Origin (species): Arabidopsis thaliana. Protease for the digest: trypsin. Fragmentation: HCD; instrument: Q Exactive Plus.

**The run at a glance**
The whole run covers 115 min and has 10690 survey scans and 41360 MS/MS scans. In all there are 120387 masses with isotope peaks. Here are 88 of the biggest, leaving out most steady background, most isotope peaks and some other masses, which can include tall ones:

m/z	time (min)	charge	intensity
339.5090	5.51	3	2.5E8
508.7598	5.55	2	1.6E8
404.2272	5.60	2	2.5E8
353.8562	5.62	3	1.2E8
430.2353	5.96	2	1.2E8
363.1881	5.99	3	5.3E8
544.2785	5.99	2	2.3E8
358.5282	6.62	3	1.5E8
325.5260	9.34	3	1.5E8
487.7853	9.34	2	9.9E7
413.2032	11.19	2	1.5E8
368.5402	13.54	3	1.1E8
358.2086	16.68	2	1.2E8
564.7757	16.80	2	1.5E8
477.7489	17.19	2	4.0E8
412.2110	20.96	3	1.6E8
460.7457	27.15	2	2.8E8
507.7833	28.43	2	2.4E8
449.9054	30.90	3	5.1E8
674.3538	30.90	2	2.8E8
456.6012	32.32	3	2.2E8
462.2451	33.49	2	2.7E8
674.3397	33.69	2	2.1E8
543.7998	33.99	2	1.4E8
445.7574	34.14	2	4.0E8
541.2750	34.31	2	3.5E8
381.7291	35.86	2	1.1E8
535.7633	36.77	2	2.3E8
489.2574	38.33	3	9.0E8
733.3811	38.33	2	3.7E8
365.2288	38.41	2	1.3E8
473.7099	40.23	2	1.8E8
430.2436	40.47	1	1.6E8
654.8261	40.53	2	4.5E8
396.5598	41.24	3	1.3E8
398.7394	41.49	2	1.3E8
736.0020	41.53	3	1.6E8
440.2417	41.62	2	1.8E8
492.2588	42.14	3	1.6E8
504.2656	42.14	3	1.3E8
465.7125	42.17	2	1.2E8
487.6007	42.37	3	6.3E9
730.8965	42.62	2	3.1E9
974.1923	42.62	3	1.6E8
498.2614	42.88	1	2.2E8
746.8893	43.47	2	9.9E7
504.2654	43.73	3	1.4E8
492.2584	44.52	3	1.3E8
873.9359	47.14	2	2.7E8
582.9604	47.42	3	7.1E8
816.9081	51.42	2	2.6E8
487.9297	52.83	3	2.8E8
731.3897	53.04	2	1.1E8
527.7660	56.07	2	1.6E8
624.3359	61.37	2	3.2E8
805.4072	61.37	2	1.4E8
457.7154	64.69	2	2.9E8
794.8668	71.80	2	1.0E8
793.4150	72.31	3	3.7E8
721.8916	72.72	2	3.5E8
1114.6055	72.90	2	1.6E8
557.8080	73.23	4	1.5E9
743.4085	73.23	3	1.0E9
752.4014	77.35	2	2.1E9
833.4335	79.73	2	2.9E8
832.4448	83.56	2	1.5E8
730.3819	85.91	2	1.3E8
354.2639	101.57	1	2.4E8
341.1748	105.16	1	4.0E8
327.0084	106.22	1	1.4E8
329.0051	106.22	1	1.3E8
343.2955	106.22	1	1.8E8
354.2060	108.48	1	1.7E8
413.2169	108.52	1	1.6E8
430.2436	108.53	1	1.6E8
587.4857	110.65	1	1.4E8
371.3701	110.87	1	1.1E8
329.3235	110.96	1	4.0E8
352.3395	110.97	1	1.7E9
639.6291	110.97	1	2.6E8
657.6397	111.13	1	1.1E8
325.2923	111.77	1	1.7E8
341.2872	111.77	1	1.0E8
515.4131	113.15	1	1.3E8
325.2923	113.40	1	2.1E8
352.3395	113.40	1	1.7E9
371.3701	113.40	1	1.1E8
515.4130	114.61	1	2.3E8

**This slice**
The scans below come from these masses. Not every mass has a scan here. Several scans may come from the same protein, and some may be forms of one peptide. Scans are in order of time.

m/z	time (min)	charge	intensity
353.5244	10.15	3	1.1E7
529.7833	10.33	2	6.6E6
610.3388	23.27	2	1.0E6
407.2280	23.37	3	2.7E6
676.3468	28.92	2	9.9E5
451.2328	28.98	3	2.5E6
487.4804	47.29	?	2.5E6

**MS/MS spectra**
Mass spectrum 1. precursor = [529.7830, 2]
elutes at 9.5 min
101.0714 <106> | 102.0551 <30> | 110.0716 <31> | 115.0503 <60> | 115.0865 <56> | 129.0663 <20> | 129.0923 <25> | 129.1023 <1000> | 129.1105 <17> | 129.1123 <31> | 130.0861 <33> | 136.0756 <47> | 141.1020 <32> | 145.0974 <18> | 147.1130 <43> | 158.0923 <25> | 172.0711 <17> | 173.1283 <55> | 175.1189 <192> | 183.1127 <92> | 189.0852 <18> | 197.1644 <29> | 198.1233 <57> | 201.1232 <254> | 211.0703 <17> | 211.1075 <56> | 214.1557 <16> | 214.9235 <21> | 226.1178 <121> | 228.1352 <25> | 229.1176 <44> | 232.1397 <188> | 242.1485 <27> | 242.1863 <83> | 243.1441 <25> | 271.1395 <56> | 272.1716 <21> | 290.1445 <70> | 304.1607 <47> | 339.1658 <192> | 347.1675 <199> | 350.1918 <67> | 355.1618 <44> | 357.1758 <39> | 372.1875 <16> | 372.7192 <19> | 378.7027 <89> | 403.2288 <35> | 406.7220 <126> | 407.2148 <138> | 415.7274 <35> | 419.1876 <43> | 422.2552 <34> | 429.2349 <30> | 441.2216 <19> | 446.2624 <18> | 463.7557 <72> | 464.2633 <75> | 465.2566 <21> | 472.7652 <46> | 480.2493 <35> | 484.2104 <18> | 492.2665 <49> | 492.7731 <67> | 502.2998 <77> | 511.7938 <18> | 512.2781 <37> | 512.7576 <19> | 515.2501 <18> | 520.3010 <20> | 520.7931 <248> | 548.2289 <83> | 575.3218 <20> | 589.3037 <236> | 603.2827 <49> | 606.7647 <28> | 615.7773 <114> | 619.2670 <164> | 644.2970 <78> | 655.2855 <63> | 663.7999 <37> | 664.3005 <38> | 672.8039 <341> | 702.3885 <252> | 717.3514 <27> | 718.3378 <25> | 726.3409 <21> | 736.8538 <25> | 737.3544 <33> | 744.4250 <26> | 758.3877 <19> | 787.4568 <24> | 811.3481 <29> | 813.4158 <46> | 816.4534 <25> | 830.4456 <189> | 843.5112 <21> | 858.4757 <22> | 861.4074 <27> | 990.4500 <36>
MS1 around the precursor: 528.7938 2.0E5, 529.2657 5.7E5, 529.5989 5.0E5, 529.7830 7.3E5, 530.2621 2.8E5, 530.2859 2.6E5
Labelled peaks:
- 175.12: y1 +R
- 232.14: y2 +G
- 347.17: y3 +D
- 589.30: y4 +K[GG]
- 702.39: y5 +L
- 830.45: y6 +Q
- 415.73: y6²⁺
- 465.26: y7²⁺ +V
- 229.12: b2 +EV
- 357.18: b3 +Q
- 158.09: y1-NH3
- 813.42: y6-NH3
- 406.72: y6-H2O²⁺
- 407.21: y6-NH3²⁺
- 211.11: b2-H2O
- 339.17: b3-H2O
- 102.06: a1
- 201.12: a2
- 101.07: immonium Q
- 129.11: immonium R
Proposed sequence: EVQLK[GG]DGR
Conf.: 99%

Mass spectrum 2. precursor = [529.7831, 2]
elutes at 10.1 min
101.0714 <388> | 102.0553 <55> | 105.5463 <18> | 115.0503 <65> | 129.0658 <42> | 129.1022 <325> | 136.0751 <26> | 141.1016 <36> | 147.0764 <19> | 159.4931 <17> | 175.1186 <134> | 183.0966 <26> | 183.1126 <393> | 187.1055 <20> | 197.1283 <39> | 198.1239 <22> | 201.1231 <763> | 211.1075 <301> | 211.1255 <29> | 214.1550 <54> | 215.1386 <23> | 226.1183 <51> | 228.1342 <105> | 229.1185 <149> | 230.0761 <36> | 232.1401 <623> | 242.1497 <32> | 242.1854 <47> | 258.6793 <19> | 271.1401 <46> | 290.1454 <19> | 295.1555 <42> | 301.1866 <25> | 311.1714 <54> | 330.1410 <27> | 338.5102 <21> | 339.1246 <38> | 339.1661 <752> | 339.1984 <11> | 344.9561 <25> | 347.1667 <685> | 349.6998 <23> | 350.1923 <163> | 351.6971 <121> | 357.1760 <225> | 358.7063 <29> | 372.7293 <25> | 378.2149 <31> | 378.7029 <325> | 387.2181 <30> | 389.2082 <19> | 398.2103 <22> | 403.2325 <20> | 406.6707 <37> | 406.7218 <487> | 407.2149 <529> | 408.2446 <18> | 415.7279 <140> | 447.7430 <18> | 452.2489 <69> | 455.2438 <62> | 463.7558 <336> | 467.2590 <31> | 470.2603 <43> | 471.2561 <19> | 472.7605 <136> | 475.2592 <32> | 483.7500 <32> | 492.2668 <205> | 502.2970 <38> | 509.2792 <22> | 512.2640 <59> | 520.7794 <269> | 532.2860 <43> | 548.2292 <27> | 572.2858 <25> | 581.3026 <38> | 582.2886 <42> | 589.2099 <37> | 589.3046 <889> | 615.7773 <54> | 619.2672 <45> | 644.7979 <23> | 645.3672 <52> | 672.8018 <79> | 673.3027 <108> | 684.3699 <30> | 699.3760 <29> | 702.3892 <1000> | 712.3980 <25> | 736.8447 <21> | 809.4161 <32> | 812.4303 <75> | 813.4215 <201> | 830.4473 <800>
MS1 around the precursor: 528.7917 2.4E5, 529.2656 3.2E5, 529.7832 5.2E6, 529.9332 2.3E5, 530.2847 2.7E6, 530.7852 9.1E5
The same precursor as scan 1. Recurring here: that scan's b3, y1, y2, y3, y4, y5, y6 and y6²⁺.
Labelled peaks:
- 175.12: y1 +R
- 232.14: y2 +G
- 347.17: y3 +D
- 589.30: y4 +K[GG]
- 295.16: y4²⁺
- 702.39: y5 +L
- 351.70: y5²⁺
- 830.45: y6 +Q
- 415.73: y6²⁺
- 229.12: b2 +EV
- 357.18: b3 +Q
- 470.26: b4 +L
- 712.40: b5 +K[GG]
- 330.14: y3-NH3
- 812.43: y6-H2O
- 813.42: y6-NH3
- 406.72: y6-H2O²⁺
- 407.21: y6-NH3²⁺
- 211.11: b2-H2O
- 339.17: b3-H2O
- 452.25: b4-H2O
- 809.42: b6-H2O
- 102.06: a1
- 201.12: a2
- 520.78: prec-H2O²⁺
- 214.16: int. QL-CO
- 228.13: int. VQ
- 242.15: int. QL
- 471.26: int. LK[GG]D
- 101.07: immonium Q
Proposed sequence: EVQLK[GG]DGR
Conf.: 99%

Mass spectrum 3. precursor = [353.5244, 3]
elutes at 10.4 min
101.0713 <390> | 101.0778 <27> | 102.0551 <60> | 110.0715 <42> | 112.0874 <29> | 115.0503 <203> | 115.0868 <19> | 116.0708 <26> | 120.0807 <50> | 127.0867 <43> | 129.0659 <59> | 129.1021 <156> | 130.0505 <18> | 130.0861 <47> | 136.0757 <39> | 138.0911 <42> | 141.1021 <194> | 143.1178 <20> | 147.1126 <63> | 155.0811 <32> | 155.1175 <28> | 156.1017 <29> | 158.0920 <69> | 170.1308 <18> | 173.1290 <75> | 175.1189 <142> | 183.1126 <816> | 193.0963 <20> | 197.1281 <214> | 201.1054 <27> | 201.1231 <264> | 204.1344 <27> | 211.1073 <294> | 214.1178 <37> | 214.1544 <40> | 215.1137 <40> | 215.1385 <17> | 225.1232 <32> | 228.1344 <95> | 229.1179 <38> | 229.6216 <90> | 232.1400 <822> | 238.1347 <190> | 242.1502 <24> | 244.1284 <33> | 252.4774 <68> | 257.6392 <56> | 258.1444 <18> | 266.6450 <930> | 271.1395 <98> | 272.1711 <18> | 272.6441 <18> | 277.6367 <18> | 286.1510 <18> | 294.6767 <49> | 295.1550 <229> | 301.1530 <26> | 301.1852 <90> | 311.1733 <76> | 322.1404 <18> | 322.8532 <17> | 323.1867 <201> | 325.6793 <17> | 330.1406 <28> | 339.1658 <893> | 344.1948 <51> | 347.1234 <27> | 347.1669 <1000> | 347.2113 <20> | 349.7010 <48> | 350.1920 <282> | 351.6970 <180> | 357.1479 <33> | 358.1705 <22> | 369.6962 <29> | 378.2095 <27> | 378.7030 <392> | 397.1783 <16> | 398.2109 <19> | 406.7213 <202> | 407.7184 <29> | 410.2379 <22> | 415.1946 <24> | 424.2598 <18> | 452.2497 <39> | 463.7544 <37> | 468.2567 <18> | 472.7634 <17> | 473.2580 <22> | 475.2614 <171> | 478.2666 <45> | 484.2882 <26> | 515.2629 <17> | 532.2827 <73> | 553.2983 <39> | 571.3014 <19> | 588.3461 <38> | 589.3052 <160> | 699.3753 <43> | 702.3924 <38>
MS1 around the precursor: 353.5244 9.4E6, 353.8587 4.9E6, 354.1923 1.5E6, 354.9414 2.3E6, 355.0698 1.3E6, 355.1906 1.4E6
The same neutral mass as scan 1, at another charge. Shared peaks include that scan's b2, y1, y2, y3, y4 and y5.
Labelled peaks:
- 175.12: y1 +R
- 232.14: y2 +G
- 347.17: y3 +D
- 589.31: y4 +K[GG]
- 295.16: y4²⁺
- 702.39: y5 +L
- 351.70: y5²⁺
- 229.12: b2 +EV
- 158.09: y1-NH3
- 215.11: y2-NH3
- 330.14: y3-NH3
- 286.15: y4-H2O²⁺
- 406.72: y6-H2O²⁺
- 211.11: b2-H2O
- 339.17: b3-H2O
- 452.25: b4-H2O
- 102.06: a1
- 201.12: a2
- 214.15: int. QL-CO
- 228.13: int. VQ
- 242.15: int. QL
- 358.17: int. K[GG]D
- 415.19: int. K[GG]DG
- 484.29: int. QLK[GG]
- 101.07: immonium Q
- 112.09: immonium R-NH3
Proposed sequence: EVQLK[GG]DGR
Conf.: 99%

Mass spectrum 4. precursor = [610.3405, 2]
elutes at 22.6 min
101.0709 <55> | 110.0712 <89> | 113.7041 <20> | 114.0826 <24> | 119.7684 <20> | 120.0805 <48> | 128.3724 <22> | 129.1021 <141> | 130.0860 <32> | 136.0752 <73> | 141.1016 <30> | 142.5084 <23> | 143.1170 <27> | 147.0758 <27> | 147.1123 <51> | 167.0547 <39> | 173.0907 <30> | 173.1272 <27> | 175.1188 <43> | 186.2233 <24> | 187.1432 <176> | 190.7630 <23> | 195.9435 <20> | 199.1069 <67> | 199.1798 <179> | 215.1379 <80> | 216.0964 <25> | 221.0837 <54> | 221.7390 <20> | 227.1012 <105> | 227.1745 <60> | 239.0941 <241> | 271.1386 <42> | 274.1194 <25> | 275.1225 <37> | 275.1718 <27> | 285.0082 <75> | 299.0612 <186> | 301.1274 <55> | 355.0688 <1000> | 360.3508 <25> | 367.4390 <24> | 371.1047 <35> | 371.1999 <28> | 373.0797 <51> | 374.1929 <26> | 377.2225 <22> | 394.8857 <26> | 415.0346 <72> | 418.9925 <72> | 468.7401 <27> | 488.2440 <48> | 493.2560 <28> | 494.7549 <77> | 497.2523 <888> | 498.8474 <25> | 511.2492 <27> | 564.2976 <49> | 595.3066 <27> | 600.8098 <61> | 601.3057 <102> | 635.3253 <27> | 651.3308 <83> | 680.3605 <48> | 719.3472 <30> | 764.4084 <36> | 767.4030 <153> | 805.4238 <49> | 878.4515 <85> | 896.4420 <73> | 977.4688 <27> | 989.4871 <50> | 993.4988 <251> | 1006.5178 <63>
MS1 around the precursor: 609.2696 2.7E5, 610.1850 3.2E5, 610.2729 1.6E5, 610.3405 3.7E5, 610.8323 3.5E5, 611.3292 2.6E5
Labelled peaks:
- 147.11: y1 +K
- 275.17: y2 +Q
- 767.40: y5 +SYK[GG]
- 896.44: y6 +E
- 993.50: y7 +P
- 497.25: y7²⁺
- 227.17: b2 +LL
- 129.10: y1-H2O
- 130.09: y1-NH3
- 488.24: y7-H2O²⁺
- 199.18: a2
- 101.07: immonium Q
- 136.08: immonium Y
Proposed sequence: LLPESYK[GG]QK
Conf.: 99%

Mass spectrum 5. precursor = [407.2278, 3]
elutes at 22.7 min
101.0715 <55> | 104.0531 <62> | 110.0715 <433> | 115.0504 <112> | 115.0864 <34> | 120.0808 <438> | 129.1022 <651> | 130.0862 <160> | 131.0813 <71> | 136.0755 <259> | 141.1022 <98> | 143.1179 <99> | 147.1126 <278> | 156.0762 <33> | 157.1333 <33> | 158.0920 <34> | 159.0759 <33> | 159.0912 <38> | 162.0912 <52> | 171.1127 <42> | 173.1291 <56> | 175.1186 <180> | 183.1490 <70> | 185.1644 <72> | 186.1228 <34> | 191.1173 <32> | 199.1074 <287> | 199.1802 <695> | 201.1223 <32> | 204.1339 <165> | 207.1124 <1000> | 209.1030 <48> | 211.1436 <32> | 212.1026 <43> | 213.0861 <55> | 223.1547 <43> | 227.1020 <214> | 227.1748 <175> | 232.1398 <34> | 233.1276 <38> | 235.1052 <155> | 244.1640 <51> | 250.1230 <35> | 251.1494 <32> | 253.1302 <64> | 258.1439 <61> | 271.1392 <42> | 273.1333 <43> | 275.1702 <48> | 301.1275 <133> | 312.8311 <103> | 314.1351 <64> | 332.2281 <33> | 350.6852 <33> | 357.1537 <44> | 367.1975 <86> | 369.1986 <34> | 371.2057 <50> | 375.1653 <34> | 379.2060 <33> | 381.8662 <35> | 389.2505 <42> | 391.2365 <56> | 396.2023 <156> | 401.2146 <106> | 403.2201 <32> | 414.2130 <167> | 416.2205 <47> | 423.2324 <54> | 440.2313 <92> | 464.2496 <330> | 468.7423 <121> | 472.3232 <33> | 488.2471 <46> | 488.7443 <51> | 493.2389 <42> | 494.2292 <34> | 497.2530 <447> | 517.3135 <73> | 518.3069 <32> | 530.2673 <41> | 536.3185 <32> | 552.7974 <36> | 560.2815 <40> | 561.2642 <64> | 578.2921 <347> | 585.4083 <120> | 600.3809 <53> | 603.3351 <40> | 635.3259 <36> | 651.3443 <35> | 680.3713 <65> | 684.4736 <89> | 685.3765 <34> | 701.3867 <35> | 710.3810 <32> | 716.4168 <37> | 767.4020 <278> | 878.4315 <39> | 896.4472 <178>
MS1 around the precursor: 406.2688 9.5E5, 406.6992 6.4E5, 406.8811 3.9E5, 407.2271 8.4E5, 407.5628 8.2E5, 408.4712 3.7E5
The same neutral mass as scan 4, at another charge and at about the same time. Recurring here: scan 4's b2, y1, y2, y5, y6 and y7²⁺.
Labelled peaks:
- 147.11: y1 +K
- 275.17: y2 +Q
- 517.31: y3 +K[GG]
- 680.37: y4 +Y
- 767.40: y5 +S
- 896.45: y6 +E
- 497.25: y7²⁺ +P
- 227.17: b2 +LL
- 129.10: y1-H2O
- 130.09: y1-NH3
- 258.14: y2-NH3
- 878.43: y6-H2O
- 488.25: y7-H2O²⁺
- 488.74: y7-NH3²⁺
- 464.25: b7-H2O²⁺
- 199.18: a2
- 314.14: int. PES
- 493.24: int. SYK[GG]
- 101.07: immonium Q
- 136.08: immonium Y
Proposed sequence: LLPESYK[GG]QK
Conf.: 99%

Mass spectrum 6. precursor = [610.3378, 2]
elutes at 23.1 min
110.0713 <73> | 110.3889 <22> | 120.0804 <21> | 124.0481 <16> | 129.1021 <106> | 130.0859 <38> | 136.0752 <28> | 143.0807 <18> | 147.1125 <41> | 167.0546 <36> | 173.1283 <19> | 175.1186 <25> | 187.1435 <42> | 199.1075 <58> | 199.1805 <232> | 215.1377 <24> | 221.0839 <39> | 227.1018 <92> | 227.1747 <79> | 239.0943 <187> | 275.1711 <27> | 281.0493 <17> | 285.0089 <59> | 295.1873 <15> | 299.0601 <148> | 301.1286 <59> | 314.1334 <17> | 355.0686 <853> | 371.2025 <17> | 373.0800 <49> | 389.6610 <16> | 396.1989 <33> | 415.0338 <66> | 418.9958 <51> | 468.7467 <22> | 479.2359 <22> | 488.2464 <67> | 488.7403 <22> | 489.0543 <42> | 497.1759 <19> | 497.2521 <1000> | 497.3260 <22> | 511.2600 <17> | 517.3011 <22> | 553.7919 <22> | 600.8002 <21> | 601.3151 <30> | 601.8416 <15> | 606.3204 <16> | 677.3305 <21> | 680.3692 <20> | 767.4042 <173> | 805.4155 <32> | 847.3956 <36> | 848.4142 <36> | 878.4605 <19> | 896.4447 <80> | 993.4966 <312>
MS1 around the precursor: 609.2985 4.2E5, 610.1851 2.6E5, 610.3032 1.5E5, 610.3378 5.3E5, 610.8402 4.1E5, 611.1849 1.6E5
The same neutral mass as scan 5, in a different charge state and at about the same time. Shared peaks include scan 5's b2, y1, y2, y4, y5, y6 and y7²⁺.
Labelled peaks:
- 147.11: y1 +K
- 275.17: y2 +Q
- 680.37: y4 +YK[GG]
- 767.40: y5 +S
- 896.44: y6 +E
- 993.50: y7 +P
- 497.25: y7²⁺
- 553.79: y8²⁺ +L
- 227.17: b2 +LL
- 129.10: y1-H2O
- 130.09: y1-NH3
- 488.25: y7-H2O²⁺
- 488.74: y7-NH3²⁺
- 199.18: a2
- 199.11: int. PE-CO
- 227.10: int. PE
- 314.13: int. PES
- 371.20: int. K[GG]Q
- 847.40: int. PESYK[GG]Q
- 136.08: immonium Y
Proposed sequence: LLPESYK[GG]QK
Conf.: 99%

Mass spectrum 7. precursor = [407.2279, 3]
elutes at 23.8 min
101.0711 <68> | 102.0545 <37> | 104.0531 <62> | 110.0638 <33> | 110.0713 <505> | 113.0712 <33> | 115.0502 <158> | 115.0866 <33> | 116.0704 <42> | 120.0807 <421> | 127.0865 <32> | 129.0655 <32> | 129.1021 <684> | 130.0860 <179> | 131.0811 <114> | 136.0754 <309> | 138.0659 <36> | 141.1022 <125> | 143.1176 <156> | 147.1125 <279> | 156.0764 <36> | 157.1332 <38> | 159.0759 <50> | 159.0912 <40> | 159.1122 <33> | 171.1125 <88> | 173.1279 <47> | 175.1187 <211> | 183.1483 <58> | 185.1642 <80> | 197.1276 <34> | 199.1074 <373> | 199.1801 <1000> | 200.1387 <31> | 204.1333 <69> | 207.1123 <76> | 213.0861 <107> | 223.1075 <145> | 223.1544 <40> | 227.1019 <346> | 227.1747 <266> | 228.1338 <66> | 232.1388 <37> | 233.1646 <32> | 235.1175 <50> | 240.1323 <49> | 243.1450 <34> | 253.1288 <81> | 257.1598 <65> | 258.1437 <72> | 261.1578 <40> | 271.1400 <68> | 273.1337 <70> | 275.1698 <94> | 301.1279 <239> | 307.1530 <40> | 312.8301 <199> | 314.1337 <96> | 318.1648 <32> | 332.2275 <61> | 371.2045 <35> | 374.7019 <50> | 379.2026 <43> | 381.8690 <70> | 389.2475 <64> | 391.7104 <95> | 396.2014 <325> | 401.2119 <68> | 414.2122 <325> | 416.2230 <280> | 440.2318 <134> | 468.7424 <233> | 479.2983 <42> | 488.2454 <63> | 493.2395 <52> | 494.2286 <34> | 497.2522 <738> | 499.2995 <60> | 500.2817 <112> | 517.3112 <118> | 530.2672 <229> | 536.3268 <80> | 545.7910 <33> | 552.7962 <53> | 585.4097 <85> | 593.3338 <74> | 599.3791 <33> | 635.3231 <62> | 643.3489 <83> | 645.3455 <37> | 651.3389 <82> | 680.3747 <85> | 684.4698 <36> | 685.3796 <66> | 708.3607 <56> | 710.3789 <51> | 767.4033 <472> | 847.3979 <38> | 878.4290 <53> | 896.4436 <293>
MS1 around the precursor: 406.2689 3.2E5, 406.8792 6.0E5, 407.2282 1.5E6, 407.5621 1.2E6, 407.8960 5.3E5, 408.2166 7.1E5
The same precursor as scan 5. The peaks in common include that scan's b2, y1, y2, y3, y4, y5, y6 and y7²⁺.
Labelled peaks:
- 147.11: y1 +K
- 275.17: y2 +Q
- 517.31: y3 +K[GG]
- 680.37: y4 +Y
- 767.40: y5 +S
- 896.44: y6 +E
- 497.25: y7²⁺ +P
- 227.17: b2 +LL
- 129.10: y1-H2O
- 130.09: y1-NH3
- 257.16: y2-H2O
- 258.14: y2-NH3
- 499.30: y3-H2O
- 500.28: y3-NH3
- 878.43: y6-H2O
- 488.25: y7-H2O²⁺
- 199.18: a2
- 314.13: int. PES
- 493.24: int. SYK[GG]
- 847.40: int. PESYK[GG]Q
- 101.07: immonium Q
- 102.05: immonium E
- 136.08: immonium Y
Proposed sequence: LLPESYK[GG]QK
Conf.: 99%

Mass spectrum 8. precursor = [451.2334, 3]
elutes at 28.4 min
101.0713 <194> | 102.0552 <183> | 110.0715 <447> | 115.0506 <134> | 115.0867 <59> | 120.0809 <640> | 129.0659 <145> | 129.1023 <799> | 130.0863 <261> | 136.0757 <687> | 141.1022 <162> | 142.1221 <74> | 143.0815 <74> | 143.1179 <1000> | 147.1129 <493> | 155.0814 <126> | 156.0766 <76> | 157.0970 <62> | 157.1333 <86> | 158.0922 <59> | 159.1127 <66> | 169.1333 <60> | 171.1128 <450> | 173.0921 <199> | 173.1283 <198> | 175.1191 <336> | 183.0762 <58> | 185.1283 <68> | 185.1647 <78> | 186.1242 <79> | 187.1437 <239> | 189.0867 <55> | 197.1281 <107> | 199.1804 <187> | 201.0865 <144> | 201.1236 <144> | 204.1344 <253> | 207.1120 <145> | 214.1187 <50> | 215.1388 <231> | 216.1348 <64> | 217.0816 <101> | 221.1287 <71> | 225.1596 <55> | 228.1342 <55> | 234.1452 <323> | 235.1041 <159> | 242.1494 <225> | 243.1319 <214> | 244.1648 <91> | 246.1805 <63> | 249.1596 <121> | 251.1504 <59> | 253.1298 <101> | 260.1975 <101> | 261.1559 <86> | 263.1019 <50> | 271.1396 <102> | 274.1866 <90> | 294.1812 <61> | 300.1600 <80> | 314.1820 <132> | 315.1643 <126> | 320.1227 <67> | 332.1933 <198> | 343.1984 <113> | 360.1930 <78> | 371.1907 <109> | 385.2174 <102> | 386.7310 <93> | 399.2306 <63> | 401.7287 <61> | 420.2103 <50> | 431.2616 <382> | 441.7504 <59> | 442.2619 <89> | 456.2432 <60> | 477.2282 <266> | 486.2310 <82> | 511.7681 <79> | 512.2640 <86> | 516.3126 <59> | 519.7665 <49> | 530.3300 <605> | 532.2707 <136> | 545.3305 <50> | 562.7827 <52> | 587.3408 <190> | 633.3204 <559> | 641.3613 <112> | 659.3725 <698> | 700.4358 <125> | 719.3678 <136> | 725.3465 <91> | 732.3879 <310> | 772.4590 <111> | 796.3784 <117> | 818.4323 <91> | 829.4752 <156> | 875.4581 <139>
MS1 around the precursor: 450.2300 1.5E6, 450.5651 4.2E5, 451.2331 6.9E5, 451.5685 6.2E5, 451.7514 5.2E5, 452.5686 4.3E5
Labelled peaks:
- 147.11: y1 +K
- 234.15: y2 +S
- 420.21: y4 +AD
- 719.37: y6 +K[GG]G
- 360.19: y6²⁺
- 818.43: y7 +V
- 511.77: y9²⁺ +FG
- 215.14: b2 +LT
- 477.23: b4 +DF
- 633.32: b6 +GV
- 875.46: b7 +K[GG]
- 129.10: y1-H2O
- 130.09: y1-NH3
- 216.13: y2-H2O
- 197.13: b2-H2O
- 187.14: a2
- 320.12: int. DFG
- 486.23: int. K[GG]GAD
- 120.08: immonium F
Proposed sequence: LTDFGVK[GG]GADSK
Conf.: 99%

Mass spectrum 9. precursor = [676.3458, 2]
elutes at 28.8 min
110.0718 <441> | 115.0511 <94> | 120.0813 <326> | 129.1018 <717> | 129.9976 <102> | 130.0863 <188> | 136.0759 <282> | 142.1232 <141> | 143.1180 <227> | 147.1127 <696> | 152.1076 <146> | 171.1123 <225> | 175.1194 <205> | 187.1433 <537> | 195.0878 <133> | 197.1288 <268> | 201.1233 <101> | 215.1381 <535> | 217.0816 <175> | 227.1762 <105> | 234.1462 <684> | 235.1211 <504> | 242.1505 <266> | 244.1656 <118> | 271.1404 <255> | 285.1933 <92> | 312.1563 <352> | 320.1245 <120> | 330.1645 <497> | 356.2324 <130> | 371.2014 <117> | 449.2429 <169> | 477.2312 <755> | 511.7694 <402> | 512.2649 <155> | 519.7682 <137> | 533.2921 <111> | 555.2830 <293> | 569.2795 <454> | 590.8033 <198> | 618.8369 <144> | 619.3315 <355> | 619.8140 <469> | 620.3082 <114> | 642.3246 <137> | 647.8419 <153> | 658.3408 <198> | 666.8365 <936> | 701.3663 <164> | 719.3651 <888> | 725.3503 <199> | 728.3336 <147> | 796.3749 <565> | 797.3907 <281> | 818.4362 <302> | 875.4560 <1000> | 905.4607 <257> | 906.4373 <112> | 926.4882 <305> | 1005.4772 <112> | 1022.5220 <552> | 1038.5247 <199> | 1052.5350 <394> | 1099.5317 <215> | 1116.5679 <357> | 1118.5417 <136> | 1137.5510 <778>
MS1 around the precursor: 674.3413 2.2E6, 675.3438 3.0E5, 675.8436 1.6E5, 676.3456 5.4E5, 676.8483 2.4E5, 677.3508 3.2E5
Same neutral mass as scan 8, at another charge and at about the same time. The peaks in common include scan 8's b2, b4, b7, y1, y2, y6, y7 and y9²⁺.
Labelled peaks:
- 147.11: y1 +K
- 234.15: y2 +S
- 719.37: y6
- 818.44: y7 +V
- 1022.52: y9 +FG
- 511.77: y9²⁺
- 1137.55: y10 +D
- 569.28: y10²⁺
- 215.14: b2 +LT
- 330.16: b3 +D
- 477.23: b4 +F
- 875.46: b7 +GVK[GG]
- 1118.54: b10 +GAD
- 129.10: y1-H2O
- 130.09: y1-NH3
- 701.37: y6-H2O
- 197.13: b2-H2O
- 312.16: b3-H2O
- 187.14: a2
- 217.08: int. TD
- 320.12: int. DFG
- 371.20: int. K[GG]GA
- 120.08: immonium F
Proposed sequence: LTDFGVK[GG]GADSK
Conf.: 99%

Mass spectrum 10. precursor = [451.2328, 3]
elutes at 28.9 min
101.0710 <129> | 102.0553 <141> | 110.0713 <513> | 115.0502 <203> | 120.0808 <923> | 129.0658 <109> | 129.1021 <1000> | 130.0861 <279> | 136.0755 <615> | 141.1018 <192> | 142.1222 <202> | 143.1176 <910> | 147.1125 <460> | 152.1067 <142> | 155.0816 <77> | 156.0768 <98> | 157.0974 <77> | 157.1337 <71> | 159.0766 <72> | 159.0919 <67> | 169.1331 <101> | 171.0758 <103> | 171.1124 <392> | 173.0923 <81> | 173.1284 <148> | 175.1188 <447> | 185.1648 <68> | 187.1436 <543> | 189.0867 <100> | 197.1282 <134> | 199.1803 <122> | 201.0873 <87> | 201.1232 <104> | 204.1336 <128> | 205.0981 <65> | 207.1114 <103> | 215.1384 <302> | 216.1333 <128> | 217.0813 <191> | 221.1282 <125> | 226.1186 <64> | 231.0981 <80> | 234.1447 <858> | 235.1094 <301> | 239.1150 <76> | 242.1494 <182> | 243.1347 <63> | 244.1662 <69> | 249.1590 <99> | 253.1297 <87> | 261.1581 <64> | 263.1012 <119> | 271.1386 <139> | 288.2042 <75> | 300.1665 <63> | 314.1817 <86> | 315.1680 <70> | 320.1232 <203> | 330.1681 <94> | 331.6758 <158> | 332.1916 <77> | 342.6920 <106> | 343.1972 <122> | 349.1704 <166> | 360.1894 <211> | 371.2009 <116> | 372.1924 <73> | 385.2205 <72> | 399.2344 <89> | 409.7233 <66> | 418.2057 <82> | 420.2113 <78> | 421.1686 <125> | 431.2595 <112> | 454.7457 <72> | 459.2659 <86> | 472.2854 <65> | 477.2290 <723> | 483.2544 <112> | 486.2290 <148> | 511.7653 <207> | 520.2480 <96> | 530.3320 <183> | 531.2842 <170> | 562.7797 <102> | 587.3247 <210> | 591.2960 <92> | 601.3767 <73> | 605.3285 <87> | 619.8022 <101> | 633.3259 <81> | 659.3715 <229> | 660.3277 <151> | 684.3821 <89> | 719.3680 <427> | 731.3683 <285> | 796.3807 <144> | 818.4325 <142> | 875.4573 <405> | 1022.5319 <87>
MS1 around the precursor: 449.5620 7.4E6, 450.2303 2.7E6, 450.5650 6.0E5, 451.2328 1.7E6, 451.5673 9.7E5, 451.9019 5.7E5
The same neutral mass as scan 9, at another charge and at about the same time. Recurring here: scan 9's b4, b7, y1, y2, y6, y7, y9 and y9²⁺.
Labelled peaks:
- 147.11: y1 +K
- 234.14: y2 +S
- 349.17: y3 +D
- 420.21: y4 +A
- 239.12: y5²⁺ +G
- 719.37: y6 +K[GG]
- 360.19: y6²⁺
- 818.43: y7 +V
- 409.72: y7²⁺
- 1022.53: y9 +FG
- 511.77: y9²⁺
- 619.80: y11²⁺ +TD
- 215.14: b2 +LT
- 330.17: b3 +D
- 477.23: b4 +F
- 633.33: b6 +GV
- 875.46: b7 +K[GG]
- 129.10: y1-H2O
- 130.09: y1-NH3
- 216.13: y2-H2O
- 197.13: b2-H2O
- 187.14: a2
- 605.33: a6
- 320.12: int. DFG
- 371.20: int. K[GG]GA
- 399.23: int. GVK[GG]
- 421.17: int. TDFG
- 486.23: int. K[GG]GAD
- 120.08: immonium F
Proposed sequence: LTDFGVK[GG]GADSK
Conf.: 99%

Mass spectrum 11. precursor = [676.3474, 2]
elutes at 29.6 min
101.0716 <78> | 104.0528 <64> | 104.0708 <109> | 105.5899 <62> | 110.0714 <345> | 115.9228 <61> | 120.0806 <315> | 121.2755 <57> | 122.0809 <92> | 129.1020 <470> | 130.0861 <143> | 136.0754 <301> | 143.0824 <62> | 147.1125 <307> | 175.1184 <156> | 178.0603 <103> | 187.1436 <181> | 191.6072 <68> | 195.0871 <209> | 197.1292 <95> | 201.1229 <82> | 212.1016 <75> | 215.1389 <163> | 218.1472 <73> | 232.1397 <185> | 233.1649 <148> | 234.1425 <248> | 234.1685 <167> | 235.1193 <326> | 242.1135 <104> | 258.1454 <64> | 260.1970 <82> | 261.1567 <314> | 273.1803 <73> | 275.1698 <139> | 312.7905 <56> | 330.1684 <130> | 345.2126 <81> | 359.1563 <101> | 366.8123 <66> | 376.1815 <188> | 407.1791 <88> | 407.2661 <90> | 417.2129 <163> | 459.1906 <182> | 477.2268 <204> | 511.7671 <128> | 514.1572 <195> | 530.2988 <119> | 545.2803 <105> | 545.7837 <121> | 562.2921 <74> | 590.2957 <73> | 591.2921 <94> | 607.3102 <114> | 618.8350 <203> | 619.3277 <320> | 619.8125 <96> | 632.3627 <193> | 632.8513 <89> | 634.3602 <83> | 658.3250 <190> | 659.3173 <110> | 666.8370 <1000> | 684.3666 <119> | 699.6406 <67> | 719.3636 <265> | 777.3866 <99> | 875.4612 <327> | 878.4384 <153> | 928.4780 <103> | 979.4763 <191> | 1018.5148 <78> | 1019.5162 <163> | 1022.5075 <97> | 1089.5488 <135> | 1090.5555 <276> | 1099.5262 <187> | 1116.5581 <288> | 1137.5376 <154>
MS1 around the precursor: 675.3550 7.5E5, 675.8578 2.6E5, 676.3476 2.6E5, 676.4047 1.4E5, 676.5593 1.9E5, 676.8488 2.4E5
The same neutral mass as scan 8, in a different charge state. The peaks in common include scan 8's b2, b4, b7, y1, y2, y6 and y9²⁺.
Labelled peaks:
- 147.11: y1 +K
- 234.14: y2 +S
- 719.36: y6
- 1022.51: y9 +FGV
- 511.77: y9²⁺
- 1137.54: y10 +D
- 619.81: y11²⁺ +T
- 215.14: b2 +LT
- 330.17: b3 +D
- 477.23: b4 +F
- 875.46: b7 +GVK[GG]
- 129.10: y1-H2O
- 130.09: y1-NH3
- 197.13: b2-H2O
- 187.14: a2
- 120.08: immonium F
Proposed sequence: LTDFGVK[GG]GADSK
Conf.: 99%

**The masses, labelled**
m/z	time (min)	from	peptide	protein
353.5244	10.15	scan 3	EVQLK[GG]DGR	MDAR1
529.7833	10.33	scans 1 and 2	EVQLK[GG]DGR	MDAR1
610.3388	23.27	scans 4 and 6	LLPESYK[GG]QK	MDAR1
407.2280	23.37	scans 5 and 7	LLPESYK[GG]QK	MDAR1
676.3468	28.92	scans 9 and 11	LTDFGVK[GG]GADSK	MDAR1
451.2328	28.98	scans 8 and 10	LTDFGVK[GG]GADSK	MDAR1
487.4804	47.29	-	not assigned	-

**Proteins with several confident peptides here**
- Scans 1, 2, 3, 4, 5, 6, 7, 8, 9, 10 and 11: 3 peptides of Monodehydroascorbate reductase 1, peroxisomal (MDAR1, Q9LFA3). These scans cover residues 77-85, 129-140 and 241-248 of its 434 residues.